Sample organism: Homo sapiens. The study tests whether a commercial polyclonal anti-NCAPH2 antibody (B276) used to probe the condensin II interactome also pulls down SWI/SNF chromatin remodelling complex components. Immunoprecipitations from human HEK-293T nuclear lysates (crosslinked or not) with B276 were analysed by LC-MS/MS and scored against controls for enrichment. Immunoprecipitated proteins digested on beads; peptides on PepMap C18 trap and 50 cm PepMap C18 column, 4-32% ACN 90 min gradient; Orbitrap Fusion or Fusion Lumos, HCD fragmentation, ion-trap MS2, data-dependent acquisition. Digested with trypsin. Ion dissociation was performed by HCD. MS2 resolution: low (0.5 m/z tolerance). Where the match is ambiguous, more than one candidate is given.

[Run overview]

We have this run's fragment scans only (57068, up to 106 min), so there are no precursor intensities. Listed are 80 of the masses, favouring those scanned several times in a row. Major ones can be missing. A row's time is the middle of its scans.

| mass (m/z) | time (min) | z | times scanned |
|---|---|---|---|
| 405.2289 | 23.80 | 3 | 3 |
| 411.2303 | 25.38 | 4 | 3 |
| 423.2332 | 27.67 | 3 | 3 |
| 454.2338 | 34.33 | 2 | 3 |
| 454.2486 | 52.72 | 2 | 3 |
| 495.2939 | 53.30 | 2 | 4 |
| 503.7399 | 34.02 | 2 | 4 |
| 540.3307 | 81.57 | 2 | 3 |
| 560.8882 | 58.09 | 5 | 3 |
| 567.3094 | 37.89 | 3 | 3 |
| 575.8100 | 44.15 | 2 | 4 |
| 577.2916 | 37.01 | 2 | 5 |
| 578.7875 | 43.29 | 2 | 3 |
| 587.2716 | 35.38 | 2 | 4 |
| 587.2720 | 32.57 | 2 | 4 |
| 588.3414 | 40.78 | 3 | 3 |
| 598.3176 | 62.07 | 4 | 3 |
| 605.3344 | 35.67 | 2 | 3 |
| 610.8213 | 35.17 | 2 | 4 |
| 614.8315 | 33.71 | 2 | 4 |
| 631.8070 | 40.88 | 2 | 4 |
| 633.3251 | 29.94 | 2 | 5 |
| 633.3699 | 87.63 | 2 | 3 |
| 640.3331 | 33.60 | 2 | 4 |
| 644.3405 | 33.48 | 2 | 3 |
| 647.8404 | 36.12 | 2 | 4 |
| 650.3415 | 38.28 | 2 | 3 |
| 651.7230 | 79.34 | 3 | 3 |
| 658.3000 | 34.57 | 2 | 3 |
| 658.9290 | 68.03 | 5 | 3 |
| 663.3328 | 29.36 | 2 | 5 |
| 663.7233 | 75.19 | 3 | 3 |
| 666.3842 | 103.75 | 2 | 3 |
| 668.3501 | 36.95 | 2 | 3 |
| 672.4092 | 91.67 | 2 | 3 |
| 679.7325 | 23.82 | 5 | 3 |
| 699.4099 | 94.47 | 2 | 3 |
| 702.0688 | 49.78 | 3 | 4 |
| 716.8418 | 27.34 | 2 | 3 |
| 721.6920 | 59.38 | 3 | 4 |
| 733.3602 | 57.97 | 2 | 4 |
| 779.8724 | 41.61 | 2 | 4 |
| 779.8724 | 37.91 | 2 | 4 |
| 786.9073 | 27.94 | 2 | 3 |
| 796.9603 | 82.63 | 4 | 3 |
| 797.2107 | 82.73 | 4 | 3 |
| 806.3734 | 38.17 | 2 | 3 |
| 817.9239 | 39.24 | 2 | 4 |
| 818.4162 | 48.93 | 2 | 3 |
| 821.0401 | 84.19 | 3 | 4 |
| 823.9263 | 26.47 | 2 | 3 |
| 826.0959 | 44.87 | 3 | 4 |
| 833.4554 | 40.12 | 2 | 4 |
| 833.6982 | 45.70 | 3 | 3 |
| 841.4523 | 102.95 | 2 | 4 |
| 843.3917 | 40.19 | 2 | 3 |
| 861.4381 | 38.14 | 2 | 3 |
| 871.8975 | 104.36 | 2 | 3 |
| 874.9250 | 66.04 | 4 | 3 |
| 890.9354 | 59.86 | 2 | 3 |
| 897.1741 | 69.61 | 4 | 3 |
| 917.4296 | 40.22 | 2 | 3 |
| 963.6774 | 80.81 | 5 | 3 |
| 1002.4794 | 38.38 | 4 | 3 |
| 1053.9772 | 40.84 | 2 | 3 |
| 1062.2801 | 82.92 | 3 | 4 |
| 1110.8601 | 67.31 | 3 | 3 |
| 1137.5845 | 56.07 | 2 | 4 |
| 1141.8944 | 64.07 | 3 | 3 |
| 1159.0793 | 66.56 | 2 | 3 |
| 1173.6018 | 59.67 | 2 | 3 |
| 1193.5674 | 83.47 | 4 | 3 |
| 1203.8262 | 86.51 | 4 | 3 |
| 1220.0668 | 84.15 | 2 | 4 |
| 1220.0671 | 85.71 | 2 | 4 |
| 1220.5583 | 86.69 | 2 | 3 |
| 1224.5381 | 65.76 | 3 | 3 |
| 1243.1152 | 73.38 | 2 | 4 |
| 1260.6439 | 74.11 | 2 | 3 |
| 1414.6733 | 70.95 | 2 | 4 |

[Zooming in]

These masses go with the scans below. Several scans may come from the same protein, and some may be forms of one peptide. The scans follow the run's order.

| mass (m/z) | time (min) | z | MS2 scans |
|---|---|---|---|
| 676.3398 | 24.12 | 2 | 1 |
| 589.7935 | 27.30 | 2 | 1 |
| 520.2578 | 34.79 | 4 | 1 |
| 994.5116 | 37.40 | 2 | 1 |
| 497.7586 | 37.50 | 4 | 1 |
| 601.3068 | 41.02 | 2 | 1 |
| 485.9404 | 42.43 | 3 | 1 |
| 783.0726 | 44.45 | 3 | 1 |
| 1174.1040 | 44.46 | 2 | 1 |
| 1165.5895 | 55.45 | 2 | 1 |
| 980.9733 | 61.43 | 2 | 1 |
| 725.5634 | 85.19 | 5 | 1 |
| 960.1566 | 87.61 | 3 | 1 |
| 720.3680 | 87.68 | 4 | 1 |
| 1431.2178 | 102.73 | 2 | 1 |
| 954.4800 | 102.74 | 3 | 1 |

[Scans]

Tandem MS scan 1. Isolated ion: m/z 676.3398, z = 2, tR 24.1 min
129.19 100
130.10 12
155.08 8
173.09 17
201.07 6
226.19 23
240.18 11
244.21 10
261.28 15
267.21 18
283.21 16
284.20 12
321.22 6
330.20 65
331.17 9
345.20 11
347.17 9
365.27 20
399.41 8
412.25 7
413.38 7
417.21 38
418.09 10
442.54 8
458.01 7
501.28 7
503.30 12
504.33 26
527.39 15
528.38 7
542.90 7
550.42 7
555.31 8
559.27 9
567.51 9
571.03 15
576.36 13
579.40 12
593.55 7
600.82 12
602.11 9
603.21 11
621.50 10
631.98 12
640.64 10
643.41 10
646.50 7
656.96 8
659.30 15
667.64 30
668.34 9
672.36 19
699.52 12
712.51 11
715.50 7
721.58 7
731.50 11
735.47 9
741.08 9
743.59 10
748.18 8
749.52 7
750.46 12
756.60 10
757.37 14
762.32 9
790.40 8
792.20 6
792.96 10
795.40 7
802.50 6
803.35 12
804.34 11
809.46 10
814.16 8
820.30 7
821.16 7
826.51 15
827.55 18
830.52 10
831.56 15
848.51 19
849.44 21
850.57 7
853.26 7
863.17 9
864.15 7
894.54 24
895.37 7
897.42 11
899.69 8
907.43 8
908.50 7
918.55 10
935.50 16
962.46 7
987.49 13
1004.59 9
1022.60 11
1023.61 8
First choice: AEEKYEVLENK [confident]
Interpreted peaks:
y2 +NK 261.28
y4 +LE 503.30
y6 +EV 731.50
y7 +Y 894.54
y8 +K 1022.60
b2 +AE 201.07
b3 +E 330.20
b5 +KY 621.50
b6 +E 750.46
b7 +V 849.44
b8 +L 962.46
y1-H2O 129.19
y2-NH3 244.21
a2 173.09
precursor-H2O²⁺ 667.64
b7 M+1 850.57
y7 M+1 895.37
y8 M+1 1023.61

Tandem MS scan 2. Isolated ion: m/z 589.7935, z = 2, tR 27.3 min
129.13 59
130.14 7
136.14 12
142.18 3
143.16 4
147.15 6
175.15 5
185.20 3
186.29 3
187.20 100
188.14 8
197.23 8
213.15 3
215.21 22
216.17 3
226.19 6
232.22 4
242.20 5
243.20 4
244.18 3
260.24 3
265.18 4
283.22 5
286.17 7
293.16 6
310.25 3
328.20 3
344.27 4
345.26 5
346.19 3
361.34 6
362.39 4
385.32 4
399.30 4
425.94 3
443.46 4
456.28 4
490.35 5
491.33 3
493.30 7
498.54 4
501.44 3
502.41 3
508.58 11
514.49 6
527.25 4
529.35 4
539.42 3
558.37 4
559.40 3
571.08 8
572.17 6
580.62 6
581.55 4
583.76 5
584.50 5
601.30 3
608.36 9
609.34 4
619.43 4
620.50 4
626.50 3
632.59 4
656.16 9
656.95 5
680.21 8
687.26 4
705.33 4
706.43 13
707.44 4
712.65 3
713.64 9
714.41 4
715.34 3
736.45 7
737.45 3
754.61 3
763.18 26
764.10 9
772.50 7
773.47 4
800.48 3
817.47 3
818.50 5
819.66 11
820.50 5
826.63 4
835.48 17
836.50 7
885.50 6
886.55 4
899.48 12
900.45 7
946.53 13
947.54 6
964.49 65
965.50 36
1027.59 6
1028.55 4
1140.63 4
First choice: TIEESEETLK [confident]
Interpreted peaks:
y1 +K 147.15
y2 +L 260.24
y3 +T 361.34
y4 +E 490.35
y5 +E 619.43
y6 +S 706.43
y7 +E 835.48
y8 +E 964.49
b2 +TI 215.21
y1-H2O 129.13
y2-H2O 242.20
y7-H2O 817.47
y8-H2O 946.53
b2-H2O 197.23
b7-H2O 800.48
a2 187.20
y6 M+1 707.44
y7 M+1 836.50
y8 M+1 965.50

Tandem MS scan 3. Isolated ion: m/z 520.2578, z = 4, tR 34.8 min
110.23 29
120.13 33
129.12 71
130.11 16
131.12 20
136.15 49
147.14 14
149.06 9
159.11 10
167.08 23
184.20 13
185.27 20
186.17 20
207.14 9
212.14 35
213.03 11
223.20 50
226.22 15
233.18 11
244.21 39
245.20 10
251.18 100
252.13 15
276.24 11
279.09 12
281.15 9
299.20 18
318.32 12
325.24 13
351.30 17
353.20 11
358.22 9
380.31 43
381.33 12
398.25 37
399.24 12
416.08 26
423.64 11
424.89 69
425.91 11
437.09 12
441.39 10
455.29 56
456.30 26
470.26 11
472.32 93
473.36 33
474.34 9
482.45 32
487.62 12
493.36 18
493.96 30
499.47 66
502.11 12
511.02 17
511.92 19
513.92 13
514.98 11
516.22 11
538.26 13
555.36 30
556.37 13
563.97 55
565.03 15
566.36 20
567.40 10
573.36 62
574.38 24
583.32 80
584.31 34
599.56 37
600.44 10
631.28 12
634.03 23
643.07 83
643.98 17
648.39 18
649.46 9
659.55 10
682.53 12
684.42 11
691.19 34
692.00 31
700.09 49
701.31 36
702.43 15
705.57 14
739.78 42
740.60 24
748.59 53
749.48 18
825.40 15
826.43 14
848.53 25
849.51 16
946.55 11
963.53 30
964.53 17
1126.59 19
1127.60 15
First choice: HLFGQPNSAYDFKTNNPK [confident]
Interpreted peaks:
y1 +K 147.14
y2 +P 244.21
y3 +N 358.22
y4 +N 472.32
y5 +T 573.36
y7 +FK 848.53
y7²⁺ 424.89
y8 +D 963.53
y8²⁺ 482.45
y9 +Y 1126.59
y9²⁺ 563.97
y10²⁺ +A 599.56
y11²⁺ +S 643.07
y12²⁺ +N 700.09
y13²⁺ +P 748.59
y13³⁺ 499.47
b2 +HL 251.18
b3 +F 398.25
b4 +G 455.29
b5 +Q 583.32
b8²⁺ +PNS 441.39
y1-H2O 129.12
y2-H2O 226.22
y6-NH3 684.42
b2-H2O 233.18
a2 223.20
imm(F) 120.13
imm(Y) 136.15
b3 M+1 399.24
y4 M+1 473.36
y5 M+1 574.38
b5 M+1 584.31
y7 M+1 849.51
y8 M+1 964.53
y9 M+1 1127.60

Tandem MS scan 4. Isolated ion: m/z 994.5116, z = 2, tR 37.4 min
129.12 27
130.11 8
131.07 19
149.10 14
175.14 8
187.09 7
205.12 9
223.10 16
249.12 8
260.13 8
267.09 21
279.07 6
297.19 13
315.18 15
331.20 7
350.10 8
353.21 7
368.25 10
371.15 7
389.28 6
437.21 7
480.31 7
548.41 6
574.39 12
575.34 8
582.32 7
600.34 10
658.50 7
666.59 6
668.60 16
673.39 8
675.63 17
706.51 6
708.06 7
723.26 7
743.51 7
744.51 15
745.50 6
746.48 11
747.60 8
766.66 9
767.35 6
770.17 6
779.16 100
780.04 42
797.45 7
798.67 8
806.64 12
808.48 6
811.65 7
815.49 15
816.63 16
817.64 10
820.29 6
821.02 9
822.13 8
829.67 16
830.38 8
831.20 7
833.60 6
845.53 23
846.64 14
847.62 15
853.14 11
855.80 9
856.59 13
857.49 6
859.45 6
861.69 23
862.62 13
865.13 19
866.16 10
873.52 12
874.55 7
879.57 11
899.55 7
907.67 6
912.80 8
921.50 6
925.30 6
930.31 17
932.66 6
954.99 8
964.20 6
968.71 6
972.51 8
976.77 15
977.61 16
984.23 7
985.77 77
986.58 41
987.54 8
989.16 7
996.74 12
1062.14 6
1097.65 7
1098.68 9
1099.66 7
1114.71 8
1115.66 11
First choice: EHTSYKQQLEAVNEAIK [confident]
Interpreted peaks:
y2 +IK 260.13
y3 +A 331.20
y5 +NE 574.39
y6 +V 673.39
y7 +A 744.51
y8 +E 873.52
y9 +L 986.58
y10 +Q 1114.71
y15²⁺ 861.69
y16²⁺ +H 930.31
b2 +EH 267.09
b3 +T 368.25
b6 +SYK 746.48
b9 +QQL 1115.66
y1-H2O 129.12
b2-H2O 249.12
b3-H2O 350.10
b4-H2O 437.21
b5-H2O 600.34
precursor-H2O²⁺ 985.77
y7 M+1 745.50
y9 M+1 987.54

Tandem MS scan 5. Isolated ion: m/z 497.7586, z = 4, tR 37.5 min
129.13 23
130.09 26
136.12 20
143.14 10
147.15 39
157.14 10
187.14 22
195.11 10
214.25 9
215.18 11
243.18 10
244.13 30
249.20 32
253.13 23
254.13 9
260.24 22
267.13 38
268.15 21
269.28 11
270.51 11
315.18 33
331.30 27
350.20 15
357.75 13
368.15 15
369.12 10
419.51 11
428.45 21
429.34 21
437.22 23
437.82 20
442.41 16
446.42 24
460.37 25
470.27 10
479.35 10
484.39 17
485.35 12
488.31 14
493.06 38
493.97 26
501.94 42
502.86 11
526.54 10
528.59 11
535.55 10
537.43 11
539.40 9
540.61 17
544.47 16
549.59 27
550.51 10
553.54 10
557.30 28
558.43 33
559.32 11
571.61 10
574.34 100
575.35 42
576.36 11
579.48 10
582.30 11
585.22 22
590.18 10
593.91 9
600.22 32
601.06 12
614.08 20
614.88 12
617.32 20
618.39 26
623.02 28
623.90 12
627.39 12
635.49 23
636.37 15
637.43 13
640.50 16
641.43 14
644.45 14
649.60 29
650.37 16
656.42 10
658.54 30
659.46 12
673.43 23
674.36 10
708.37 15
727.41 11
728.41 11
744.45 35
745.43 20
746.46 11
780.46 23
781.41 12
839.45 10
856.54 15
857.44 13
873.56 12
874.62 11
Same neutral mass as scan 4, at another charge and at about the same time. Recurring here: scan 4's b2, b3, y2, y3, y5, y6, y7 and y8.
First choice: EHTSYKQQLEAVNEAIK [confident]
Interpreted peaks:
y1 +K 147.15
y2 +I 260.24
y3 +A 331.30
y4 +E 460.37
y5 +N 574.34
y6 +V 673.43
y7 +A 744.45
y8 +E 873.56
b2 +EH 267.13
b3 +T 368.15
b8²⁺ 501.94
b10²⁺ +LE 623.02
b11²⁺ +A 658.54
y1-H2O 129.13
y6-NH3 656.42
y7-NH3 727.41
b3-H2O 350.20
y8²⁺ or b4-H2O 437.22
imm(Y) 136.12
y5 M+1 575.35
y6 M+1 674.36
y7 M+1 745.43

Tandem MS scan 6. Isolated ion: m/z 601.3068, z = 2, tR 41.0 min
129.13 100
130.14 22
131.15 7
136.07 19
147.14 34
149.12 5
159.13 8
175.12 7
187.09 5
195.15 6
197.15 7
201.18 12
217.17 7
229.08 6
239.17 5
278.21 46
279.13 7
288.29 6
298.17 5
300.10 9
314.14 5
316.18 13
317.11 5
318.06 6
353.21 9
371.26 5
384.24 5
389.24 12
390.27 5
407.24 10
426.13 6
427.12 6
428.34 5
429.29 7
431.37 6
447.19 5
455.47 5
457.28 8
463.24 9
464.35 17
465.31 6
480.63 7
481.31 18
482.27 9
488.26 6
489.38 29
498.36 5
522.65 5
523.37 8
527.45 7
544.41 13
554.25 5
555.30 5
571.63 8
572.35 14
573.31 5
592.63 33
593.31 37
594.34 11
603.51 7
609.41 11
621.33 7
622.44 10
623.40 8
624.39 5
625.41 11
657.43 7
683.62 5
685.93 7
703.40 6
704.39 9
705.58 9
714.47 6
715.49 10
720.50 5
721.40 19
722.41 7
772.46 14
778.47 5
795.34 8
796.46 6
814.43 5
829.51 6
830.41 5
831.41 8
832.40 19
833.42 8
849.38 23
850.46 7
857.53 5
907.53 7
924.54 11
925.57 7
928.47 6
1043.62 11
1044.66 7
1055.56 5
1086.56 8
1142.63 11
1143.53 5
First choice: (-17.03)-QLKQQWEMK [confident]
Interpreted peaks:
y1 +K 147.14
y2 +M 278.21
y3 +E 407.24
y4 +W 593.31
y5 +Q 721.40
y6 +Q 849.38
y7²⁺ +K 489.38
b3 +(-17.03)-QLK 353.21
b4 +Q 481.31
b5 +Q 609.41
b6 +W 795.34
b7 +E 924.54
b8 +M 1055.56
y1-H2O 129.13
y3-H2O 389.24
y5-H2O 703.40
y5-NH3 704.39
y6-H2O 831.41
y6-NH3 832.40
b4-NH3 464.35
b6-NH3 778.47
b7-NH3 907.53
a2 197.15
precursor-H2O²⁺ 592.63
imm(W) 159.13
b4-NH3 M+1 465.31
y4 M+1 594.34
y5 M+1 722.41
y6-NH3 M+1 833.42
y6 M+1 850.46
b7 M+1 925.57

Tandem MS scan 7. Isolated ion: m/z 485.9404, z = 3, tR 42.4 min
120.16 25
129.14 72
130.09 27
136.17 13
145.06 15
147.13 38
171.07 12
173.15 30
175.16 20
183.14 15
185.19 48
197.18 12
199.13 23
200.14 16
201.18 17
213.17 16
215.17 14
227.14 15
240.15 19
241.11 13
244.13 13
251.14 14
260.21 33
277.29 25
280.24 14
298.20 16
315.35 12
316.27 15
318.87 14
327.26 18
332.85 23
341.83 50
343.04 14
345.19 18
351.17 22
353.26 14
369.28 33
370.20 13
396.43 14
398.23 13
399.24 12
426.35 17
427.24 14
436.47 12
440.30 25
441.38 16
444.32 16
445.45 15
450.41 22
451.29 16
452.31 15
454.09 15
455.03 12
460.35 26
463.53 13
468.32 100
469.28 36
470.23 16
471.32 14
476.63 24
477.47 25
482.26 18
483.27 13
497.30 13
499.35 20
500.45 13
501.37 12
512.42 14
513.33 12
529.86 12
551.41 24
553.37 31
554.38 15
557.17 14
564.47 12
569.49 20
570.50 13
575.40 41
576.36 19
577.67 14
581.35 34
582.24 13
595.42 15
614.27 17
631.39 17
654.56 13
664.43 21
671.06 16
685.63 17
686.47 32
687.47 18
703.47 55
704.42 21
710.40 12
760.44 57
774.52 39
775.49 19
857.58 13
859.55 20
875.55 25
First choice: (-17.03)-QKEVITAQDTVIK [confident]
Interpreted peaks:
y1 +K 147.13
y2 +I 260.21
y4 +TV 460.35
y5 +D 575.40
y6 +Q 703.47
y7 +A 774.52
y8 +T 875.55
b2 +(-17.03)-QK 240.15
b3 +E 369.28
b3²⁺ 185.19
b4 +V 468.32
b5 +I 581.35
b6²⁺ +T 341.83
y1-H2O 129.14
b4 M+1 469.28
y5 M+1 576.36
b5 M+1 582.24
y6 M+1 704.42
y7 M+1 775.49

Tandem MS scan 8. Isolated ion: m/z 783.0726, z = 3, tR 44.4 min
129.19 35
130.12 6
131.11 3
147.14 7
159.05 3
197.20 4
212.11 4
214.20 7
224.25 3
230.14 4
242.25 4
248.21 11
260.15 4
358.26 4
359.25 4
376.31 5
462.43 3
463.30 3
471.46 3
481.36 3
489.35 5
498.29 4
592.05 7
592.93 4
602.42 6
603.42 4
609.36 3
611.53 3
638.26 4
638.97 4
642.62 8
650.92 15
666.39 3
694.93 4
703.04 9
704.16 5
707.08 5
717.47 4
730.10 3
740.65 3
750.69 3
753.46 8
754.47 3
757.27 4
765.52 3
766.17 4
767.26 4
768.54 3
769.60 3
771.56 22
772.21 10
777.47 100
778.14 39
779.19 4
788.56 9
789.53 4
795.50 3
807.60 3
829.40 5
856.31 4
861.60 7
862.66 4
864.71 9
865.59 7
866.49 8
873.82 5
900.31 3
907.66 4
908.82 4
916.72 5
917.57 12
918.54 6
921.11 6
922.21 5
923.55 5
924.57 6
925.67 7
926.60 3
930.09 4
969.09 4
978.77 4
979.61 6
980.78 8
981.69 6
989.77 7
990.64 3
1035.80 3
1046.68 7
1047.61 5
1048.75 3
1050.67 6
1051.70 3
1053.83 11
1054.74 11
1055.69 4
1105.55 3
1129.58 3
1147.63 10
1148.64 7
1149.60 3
First choice: QLKQQWEMKTEEADLLQTK [confident]
Interpreted peaks:
y1 +K 147.14
y2 +T 248.21
y3 +Q 376.31
y4 +L 489.35
y5 +L 602.42
y6 +D 717.47
y7 +A 788.56
y8 +E 917.57
y9 +E 1046.68
y10 +T 1147.63
y17²⁺ 1053.83
y17³⁺ 703.04
b2 +QL 242.25
b4 +KQ 498.29
y1-H2O 129.19
y3-H2O 358.26
y16-H2O²⁺ 980.78
b4-NH3 481.36
b5-NH3 609.36
b6-NH3 795.50
b7-H2O 923.55
b12-NH3²⁺ 772.21
b14-H2O²⁺ 864.71
a2 214.20
b12-H2O²⁺ or y7-NH3 771.56
precursor-H2O³⁺ 777.47
y7 M+1 789.53
y8 M+1 918.54
y9 M+1 1047.61
y10 M+1 1148.64

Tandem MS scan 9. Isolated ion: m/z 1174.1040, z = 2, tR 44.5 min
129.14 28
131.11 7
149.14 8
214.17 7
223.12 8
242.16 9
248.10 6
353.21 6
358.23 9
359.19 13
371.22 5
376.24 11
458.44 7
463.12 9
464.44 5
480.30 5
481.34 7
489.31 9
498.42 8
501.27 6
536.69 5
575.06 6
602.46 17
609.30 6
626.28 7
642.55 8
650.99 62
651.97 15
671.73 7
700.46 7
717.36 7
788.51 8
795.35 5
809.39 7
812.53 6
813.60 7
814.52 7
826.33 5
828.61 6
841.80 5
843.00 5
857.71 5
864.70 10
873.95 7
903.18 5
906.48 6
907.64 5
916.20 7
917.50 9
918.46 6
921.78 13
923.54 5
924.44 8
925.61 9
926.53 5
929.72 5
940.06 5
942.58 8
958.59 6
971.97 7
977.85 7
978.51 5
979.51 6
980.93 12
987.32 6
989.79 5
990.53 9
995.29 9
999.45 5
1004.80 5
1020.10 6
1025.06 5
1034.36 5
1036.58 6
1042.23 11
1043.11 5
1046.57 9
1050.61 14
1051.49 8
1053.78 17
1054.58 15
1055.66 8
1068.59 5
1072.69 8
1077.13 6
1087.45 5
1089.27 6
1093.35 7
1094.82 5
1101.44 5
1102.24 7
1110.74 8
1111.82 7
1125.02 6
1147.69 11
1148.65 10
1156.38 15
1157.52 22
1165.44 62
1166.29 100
Same neutral mass as scan 8, at another charge and at about the same time. Recurring here: that scan's y4, y5, y6, y7, y8, y9, y10 and y17²⁺.
First choice: QLKQQWEMKTEEADLLQTK [confident]
Interpreted peaks:
y2 +TK 248.10
y3 +Q 376.24
y4 +L 489.31
y5 +L 602.46
y6 +D 717.36
y7 +A 788.51
y8 +E 917.50
y9 +E 1046.57
y10 +T 1147.69
y15²⁺ 925.61
y17²⁺ +KQ 1053.78
b2 +QL 242.16
b4 +KQ 498.42
b5 +Q 626.28
b6 +W 812.53
b8 +EM 1072.69
b17²⁺ 1050.61
y1-H2O 129.14
y3-H2O 358.23
y3-NH3 359.19
y6-NH3 700.46
b3-NH3 353.21
b4-H2O 480.30
b4-NH3 481.34
b5-NH3 609.30
b6-NH3 795.35
b7-H2O 923.54
b7-NH3 924.44
a2 214.17
precursor-H2O²⁺ 1165.44
y8 M+1 918.46
y10 M+1 1148.65

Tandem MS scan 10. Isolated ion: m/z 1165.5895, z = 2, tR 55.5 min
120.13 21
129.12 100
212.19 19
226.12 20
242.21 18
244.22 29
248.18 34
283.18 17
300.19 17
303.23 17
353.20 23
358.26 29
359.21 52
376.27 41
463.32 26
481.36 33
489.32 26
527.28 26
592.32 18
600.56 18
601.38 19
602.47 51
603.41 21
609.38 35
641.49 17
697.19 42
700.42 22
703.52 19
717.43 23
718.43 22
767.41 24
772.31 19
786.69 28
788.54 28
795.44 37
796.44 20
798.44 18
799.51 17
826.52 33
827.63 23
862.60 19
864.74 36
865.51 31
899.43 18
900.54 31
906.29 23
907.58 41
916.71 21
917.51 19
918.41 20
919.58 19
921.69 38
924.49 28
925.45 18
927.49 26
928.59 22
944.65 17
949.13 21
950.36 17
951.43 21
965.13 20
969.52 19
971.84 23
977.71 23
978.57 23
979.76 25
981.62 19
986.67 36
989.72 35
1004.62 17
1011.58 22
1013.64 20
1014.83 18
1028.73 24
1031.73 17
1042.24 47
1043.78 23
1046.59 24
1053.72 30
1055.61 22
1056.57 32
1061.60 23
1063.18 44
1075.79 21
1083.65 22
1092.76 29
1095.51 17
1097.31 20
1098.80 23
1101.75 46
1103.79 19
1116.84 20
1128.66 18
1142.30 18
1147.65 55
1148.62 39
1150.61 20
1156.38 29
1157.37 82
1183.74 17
Compared with scan 9, the neutral mass is about 17.03 Da lighter. Recurring here: scan 9's y4, y5, y6, y7, y8, y9, y10 and y17²⁺. Moved by the same mass, divided by the ion's charge: that scan's b4 to 481.36, b5 to 609.38, b6 to 795.44, b8 to 1055.61, b17²⁺ to 1042.24.
First choice: (-17.03)-QLKQQWEMKTEEADLLQTK [confident]
Interpreted peaks:
y2 +TK 248.18
y3 +Q 376.27
y4 +L 489.32
y5 +L 602.47
y6 +D 717.43
y7 +A 788.54
y8 +E 917.51
y9 +E 1046.59
y10 +T 1147.65
y16²⁺ 989.72
y17²⁺ +K 1053.72
b3 +(-17.03)-QLK 353.20
b4 +Q 481.36
b5 +Q 609.38
b6 +W 795.44
b7 +E 924.49
b8 +M 1055.61
b15²⁺ 921.69
b17²⁺ +LQ 1042.24
y1-H2O 129.12
y3-H2O 358.26
y6-NH3 700.42
y8-NH3 900.54
b4-H2O 463.32
b5-NH3 592.32
a6 767.41
y5 M+1 603.41
b6 M+1 796.44
b7 M+1 925.45
y10 M+1 1148.62

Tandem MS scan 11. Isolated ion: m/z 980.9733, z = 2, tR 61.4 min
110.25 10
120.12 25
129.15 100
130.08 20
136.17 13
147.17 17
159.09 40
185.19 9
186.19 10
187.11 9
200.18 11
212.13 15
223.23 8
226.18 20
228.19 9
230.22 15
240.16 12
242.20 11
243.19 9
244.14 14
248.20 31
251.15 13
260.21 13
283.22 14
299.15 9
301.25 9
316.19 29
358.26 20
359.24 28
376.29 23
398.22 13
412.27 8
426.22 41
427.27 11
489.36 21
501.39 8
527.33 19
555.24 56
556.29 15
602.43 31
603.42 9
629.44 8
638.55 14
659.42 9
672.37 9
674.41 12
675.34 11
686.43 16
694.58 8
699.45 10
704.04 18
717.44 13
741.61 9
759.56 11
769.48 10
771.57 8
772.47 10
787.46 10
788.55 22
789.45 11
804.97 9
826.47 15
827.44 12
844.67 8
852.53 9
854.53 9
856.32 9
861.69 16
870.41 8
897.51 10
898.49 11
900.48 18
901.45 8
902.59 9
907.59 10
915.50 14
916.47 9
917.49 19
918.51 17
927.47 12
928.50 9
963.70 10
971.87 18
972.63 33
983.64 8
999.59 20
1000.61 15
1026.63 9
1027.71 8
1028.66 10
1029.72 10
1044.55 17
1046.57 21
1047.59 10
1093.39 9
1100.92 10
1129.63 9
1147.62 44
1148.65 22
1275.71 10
Compared with scan 10, the neutral mass is about 369.23 Da lighter. The peaks in common include that scan's y3, y4, y5, y6, y7, y8, y9 and y10. Moved by the same mass: scan 10's b5 to 240.16 (b2 here), b6 to 426.22 (b3 here), b7 to 555.24 (b4 here), b8 to 686.43 (b5 here).
First choice: (-17.03)-QQWEMKTEEADLLQTK [confident]
Interpreted peaks:
y1 +K 147.17
y2 +T 248.20
y3 +Q 376.29
y4 +L 489.36
y5 +L 602.43
y6 +D 717.44
y7 +A 788.55
y8 +E 917.49
y9 +E 1046.57
y10 +T 1147.62
y11 +K 1275.71
y11²⁺ 638.55
y12²⁺ +M 704.04
y14²⁺ +WE 861.69
b2 +(-17.03)-QQ 240.16
b3 +W 426.22
b4 +E 555.24
b5 +M 686.43
b7 +KT 915.50
b8 +E 1044.55
y1-H2O 129.15
y2-H2O 230.22
y3-H2O 358.26
y3-NH3 359.24
y6-H2O 699.45
y8-NH3 900.48
y10-H2O 1129.63
b7-H2O 897.51
b7-NH3 898.49
a2 212.13
a3 398.22
a4 527.33
imm(W) 159.09
b3 M+1 427.27
b4 M+1 556.29
y5 M+1 603.42
y7 M+1 789.45
y8-NH3 M+1 901.45
b7 M+1 916.47
y9 M+1 1047.59
y10 M+1 1148.65

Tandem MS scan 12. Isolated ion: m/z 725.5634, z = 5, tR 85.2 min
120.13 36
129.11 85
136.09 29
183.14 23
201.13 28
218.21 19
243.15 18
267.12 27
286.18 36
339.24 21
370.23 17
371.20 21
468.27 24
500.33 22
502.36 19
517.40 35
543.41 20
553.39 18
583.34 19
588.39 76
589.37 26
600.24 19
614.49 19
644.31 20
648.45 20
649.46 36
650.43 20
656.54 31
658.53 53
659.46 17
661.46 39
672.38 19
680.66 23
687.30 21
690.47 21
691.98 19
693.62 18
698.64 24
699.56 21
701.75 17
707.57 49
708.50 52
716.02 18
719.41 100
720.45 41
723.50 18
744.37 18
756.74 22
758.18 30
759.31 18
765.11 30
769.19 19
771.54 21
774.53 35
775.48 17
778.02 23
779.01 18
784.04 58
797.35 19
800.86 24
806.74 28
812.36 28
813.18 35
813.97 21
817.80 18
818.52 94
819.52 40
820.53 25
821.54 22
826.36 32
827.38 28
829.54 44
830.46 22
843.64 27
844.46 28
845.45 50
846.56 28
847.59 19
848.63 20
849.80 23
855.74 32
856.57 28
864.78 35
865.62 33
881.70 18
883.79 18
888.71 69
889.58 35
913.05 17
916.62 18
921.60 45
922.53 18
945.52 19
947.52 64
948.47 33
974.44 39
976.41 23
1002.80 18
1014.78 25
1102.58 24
First choice: EHTSYKQQLEAVNEAIKSYESQIEVMAAEVAK [confident]
Interpreted peaks:
y2 +AK 218.21
y5 +AEV 517.40
y6 +A 588.39
y7 +M 719.41
y8 +V 818.52
y9 +E 947.52
y18³⁺ 656.54
b2 +EH 267.12
b11²⁺ 658.53
b13²⁺ +VN 765.11
b14²⁺ +E 829.54
b16²⁺ +AI 921.60
b20³⁺ 784.04
b22³⁺ +SQ 855.74
y1-H2O 129.11
y2-NH3 201.13
y5-NH3 500.33
b5-H2O 600.24
imm(Y) 136.09
y6 M+1 589.37
y7 M+1 720.45
y8 M+1 819.52
y9 M+1 948.47

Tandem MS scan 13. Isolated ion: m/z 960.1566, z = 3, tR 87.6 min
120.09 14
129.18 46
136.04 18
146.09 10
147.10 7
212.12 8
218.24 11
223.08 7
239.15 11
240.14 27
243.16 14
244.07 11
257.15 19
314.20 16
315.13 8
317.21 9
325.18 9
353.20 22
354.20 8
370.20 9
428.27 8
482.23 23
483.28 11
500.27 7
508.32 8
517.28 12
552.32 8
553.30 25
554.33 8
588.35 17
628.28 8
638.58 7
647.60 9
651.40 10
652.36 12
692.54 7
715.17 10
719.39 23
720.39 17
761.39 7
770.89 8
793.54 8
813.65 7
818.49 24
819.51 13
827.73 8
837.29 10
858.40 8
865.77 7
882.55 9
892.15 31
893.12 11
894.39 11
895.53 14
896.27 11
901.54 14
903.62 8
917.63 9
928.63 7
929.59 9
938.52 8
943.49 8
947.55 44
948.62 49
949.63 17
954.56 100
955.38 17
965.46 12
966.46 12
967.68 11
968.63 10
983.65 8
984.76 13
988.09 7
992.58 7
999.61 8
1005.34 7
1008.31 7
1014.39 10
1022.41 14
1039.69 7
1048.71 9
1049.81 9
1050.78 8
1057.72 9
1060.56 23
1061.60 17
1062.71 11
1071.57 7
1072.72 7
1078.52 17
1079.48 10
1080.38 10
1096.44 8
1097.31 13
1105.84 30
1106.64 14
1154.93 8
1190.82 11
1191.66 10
Relative to scan 12, this peptide measures about 745.33 Da lighter. Recurring here: that scan's y2, y5, y6, y7, y8 and y9.
First choice: QQLEAVNEAIKSYESQIEVMAAEVAK [confident]
Interpreted peaks:
y2 +AK 218.24
y3 +V 317.21
y5 +AE 517.28
y6 +A 588.35
y7 +M 719.39
y8 +V 818.49
y9 +E 947.55
y10 +I 1060.56
y12²⁺ +SQ 638.58
y16²⁺ 892.15
y17²⁺ +I 948.62
y19²⁺ +EA 1048.71
y20²⁺ +N 1105.84
y22²⁺ +AV 1190.82
b2 +QQ 257.15
b3 +L 370.20
y4-H2O 428.27
y5-NH3 500.27
y19-H2O²⁺ 1039.69
b2-H2O 239.15
b2-NH3 240.14
b3-NH3 353.20
b4-NH3 482.23
b5-H2O 552.32
b5-NH3 553.30
b6-H2O 651.40
b6-NH3 652.36
b9-H2O 965.46
b14-H2O²⁺ 793.54
b19-H2O²⁺ 1071.57
y1-H2O or b2²⁺ 129.18
precursor-H2O³⁺ 954.56
imm(Y) 136.04
b5-NH3 M+1 554.33
y8 M+1 819.51
y10 M+1 1061.60

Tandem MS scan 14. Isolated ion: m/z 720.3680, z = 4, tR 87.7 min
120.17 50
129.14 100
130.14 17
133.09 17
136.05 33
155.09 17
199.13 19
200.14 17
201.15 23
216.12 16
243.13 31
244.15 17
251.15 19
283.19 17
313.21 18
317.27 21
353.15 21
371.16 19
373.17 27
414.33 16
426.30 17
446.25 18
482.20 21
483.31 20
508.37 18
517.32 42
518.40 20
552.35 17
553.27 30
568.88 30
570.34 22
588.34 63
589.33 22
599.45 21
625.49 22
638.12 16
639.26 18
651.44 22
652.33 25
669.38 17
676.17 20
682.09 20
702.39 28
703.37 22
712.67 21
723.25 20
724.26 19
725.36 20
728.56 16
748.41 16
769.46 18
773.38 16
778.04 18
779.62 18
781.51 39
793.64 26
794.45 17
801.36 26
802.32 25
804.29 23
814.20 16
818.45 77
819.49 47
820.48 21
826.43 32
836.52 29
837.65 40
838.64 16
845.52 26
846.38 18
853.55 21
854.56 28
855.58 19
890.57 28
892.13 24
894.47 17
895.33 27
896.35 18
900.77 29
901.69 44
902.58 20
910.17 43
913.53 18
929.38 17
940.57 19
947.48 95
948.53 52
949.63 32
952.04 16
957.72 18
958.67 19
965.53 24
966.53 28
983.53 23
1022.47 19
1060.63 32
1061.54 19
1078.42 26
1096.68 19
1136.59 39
Same neutral mass as scan 13, in a different charge state and at about the same time. Recurring here: that scan's y3, y5, y6, y8, y9, y10 and y16²⁺.
First choice: QQLEAVNEAIKSYESQIEVMAAEVAK [confident]
Interpreted peaks:
y3 +VAK 317.27
y4 +E 446.25
y5 +A 517.32
y6 +A 588.34
y8 +VM 818.45
y9 +E 947.48
y10 +I 1060.63
y16²⁺ 892.13
b5 570.34
b6 +V 669.38
b9 +NEA 983.53
b16²⁺ 910.17
y1-H2O 129.14
y2-NH3 201.15
y7-NH3 702.39
b3-NH3 353.15
b4-NH3 482.20
b5-NH3 553.27
b6-NH3 652.33
b8-H2O 894.47
b17²⁺ or b9-NH3 966.53
b10 or y20-H2O²⁺ 1096.68
imm(Y) 136.05
y6 M+1 589.33
y8 M+1 819.49
y10 M+1 1061.54

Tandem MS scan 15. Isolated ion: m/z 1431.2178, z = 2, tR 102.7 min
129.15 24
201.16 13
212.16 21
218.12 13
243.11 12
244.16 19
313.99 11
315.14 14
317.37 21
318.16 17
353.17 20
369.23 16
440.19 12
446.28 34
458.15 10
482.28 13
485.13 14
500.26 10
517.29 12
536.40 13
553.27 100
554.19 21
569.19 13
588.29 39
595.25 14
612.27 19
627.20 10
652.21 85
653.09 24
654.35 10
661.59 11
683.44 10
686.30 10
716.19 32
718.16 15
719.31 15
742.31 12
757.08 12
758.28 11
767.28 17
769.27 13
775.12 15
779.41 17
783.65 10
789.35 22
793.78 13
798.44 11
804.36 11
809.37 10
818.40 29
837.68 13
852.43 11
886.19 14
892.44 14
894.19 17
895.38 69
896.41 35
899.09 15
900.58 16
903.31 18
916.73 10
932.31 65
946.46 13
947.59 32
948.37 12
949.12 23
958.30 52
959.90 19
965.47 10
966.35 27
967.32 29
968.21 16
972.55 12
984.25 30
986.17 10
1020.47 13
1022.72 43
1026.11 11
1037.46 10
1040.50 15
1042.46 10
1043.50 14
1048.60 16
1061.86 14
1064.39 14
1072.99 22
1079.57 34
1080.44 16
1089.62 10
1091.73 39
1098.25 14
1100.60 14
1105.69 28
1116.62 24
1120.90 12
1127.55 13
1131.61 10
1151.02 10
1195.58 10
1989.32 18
Compared with scan 14, this peptide measures about 17.02 Da lighter. Shared peaks include that scan's y4, y5, y6, y8 and y9. Moved by the same mass: scan 14's b5 to 553.27, b6 to 652.21, b9 to 966.35.
First choice: (-17.03)-QQLEAVNEAIKSYESQIEVMAAEVAK [confident]
Interpreted peaks:
y2 +AK 218.12
y4 +EV 446.28
y5 +A 517.29
y6 +A 588.29
y8 +VM 818.40
y9 +E 947.59
y18²⁺ 984.25
y19²⁺ +E 1048.60
y20²⁺ +N 1105.69
b3 +(-17.03)-QQL 353.17
b4 +E 482.28
b5 +A 553.27
b6 +V 652.21
b8 +NE 895.38
b9 +A 966.35
b10 +I 1079.57
b17²⁺ 958.30
b18²⁺ +E 1022.72
y1-H2O 129.15
y2-NH3 201.16
y5-NH3 500.26
y10-NH3 1043.50
a2 212.16
b5 M+1 554.19
b6 M+1 653.09
b8 M+1 896.41
b10 M+1 1080.44

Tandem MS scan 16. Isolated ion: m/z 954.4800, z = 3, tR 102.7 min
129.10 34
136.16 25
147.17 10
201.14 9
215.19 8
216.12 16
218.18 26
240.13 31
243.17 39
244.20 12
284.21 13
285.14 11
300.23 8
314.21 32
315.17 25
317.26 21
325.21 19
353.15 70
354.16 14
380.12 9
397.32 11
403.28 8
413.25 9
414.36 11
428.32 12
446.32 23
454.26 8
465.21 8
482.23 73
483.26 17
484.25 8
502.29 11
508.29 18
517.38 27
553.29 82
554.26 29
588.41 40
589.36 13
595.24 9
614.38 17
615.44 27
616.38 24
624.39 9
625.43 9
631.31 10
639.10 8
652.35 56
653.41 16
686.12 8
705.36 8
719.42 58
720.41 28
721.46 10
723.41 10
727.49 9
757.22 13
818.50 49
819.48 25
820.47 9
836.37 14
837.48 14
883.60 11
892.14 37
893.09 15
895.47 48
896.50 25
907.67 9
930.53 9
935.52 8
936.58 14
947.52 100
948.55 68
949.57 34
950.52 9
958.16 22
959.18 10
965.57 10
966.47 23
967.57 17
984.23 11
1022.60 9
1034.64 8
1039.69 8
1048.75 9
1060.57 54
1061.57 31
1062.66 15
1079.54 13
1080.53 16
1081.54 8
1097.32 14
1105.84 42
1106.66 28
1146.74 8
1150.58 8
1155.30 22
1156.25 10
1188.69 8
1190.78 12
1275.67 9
Same neutral mass as scan 15, at another charge and at about the same time. Shared peaks include scan 15's y4, y5, y6, y8, y9, y18²⁺, y19²⁺ and y20²⁺.
First choice: (-17.03)-QQLEAVNEAIKSYESQIEVMAAEVAK [confident]
Interpreted peaks:
y1 +K 147.17
y2 +A 218.18
y3 +V 317.26
y4 +E 446.32
y5 +A 517.38
y6 +A 588.41
y7 +M 719.42
y8 +V 818.50
y9 +E 947.52
y10 +I 1060.57
y11 +Q 1188.69
y12 +S 1275.67
y16²⁺ 892.14
y18²⁺ +AI 984.23
y19²⁺ +E 1048.75
y20²⁺ +N 1105.84
y21²⁺ +V 1155.30
y22²⁺ +A 1190.78
b2 +(-17.03)-QQ 240.13
b3 +L 353.15
b4 +E 482.23
b5 +A 553.29
b6 +V 652.35
b8 +NE 895.47
b9 +A 966.47
b10 +I 1079.54
b17²⁺ 958.16
b18²⁺ +E 1022.60
y1-H2O 129.10
y2-NH3 201.14
y3-NH3 300.23
y4-H2O 428.32
y9-NH3 930.53
y19-H2O²⁺ 1039.69
b4-NH3 465.21
a3 325.21
a4 454.26
a6 624.39
imm(Y) 136.16
b3 M+1 354.16
b4 M+1 483.26
b5 M+1 554.26
y6 M+1 589.36
b6 M+1 653.41
y7 M+1 720.41
y8 M+1 819.48
b8 M+1 896.50
b9 M+1 967.57
y10 M+1 1061.57

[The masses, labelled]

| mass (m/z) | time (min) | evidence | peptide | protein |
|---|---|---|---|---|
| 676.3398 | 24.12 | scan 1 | AEEKYEVLENK | SMC2 |
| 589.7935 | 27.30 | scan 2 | TIEESEETLK | SMC2 |
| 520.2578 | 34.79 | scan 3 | HLFGQPNSAYDFKTNNPK | SMC2 |
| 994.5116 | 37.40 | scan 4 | EHTSYKQQLEAVNEAIK | SMC2 |
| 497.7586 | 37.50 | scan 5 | EHTSYKQQLEAVNEAIK | SMC2 |
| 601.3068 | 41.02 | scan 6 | (-17.03)-QLKQQWEMK | SMC2 |
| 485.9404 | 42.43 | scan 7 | (-17.03)-QKEVITAQDTVIK | SMC2 |
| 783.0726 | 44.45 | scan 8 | QLKQQWEMKTEEADLLQTK | SMC2 |
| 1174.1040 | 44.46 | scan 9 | QLKQQWEMKTEEADLLQTK | SMC2 |
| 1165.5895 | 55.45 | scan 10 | (-17.03)-QLKQQWEMKTEEADLLQTK | SMC2 |
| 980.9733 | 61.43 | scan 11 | (-17.03)-QQWEMKTEEADLLQTK | SMC2 |
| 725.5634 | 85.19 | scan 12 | EHTSYKQQLEAVNEAIKSYESQIEVMAAEVAK | SMC2 |
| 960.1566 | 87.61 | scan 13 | QQLEAVNEAIKSYESQIEVMAAEVAK | SMC2 |
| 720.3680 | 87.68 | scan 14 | QQLEAVNEAIKSYESQIEVMAAEVAK | SMC2 |
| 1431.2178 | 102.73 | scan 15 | (-17.03)-QQLEAVNEAIKSYESQIEVMAAEVAK | SMC2 |
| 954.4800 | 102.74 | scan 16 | (-17.03)-QQLEAVNEAIKSYESQIEVMAAEVAK | SMC2 |

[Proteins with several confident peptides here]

- Scans 1, 2, 3, 4, 5, 6, 7, 8, 9, 10, 11, 12, 13, 14, 15 and 16: 10 peptides of Structural maintenance of chromosomes protein 2 (SMC2, O95347). These scans cover residues 714-732, 751-760, 769-779, 832-863, 878-890 and 946-963 of its 1197 residues.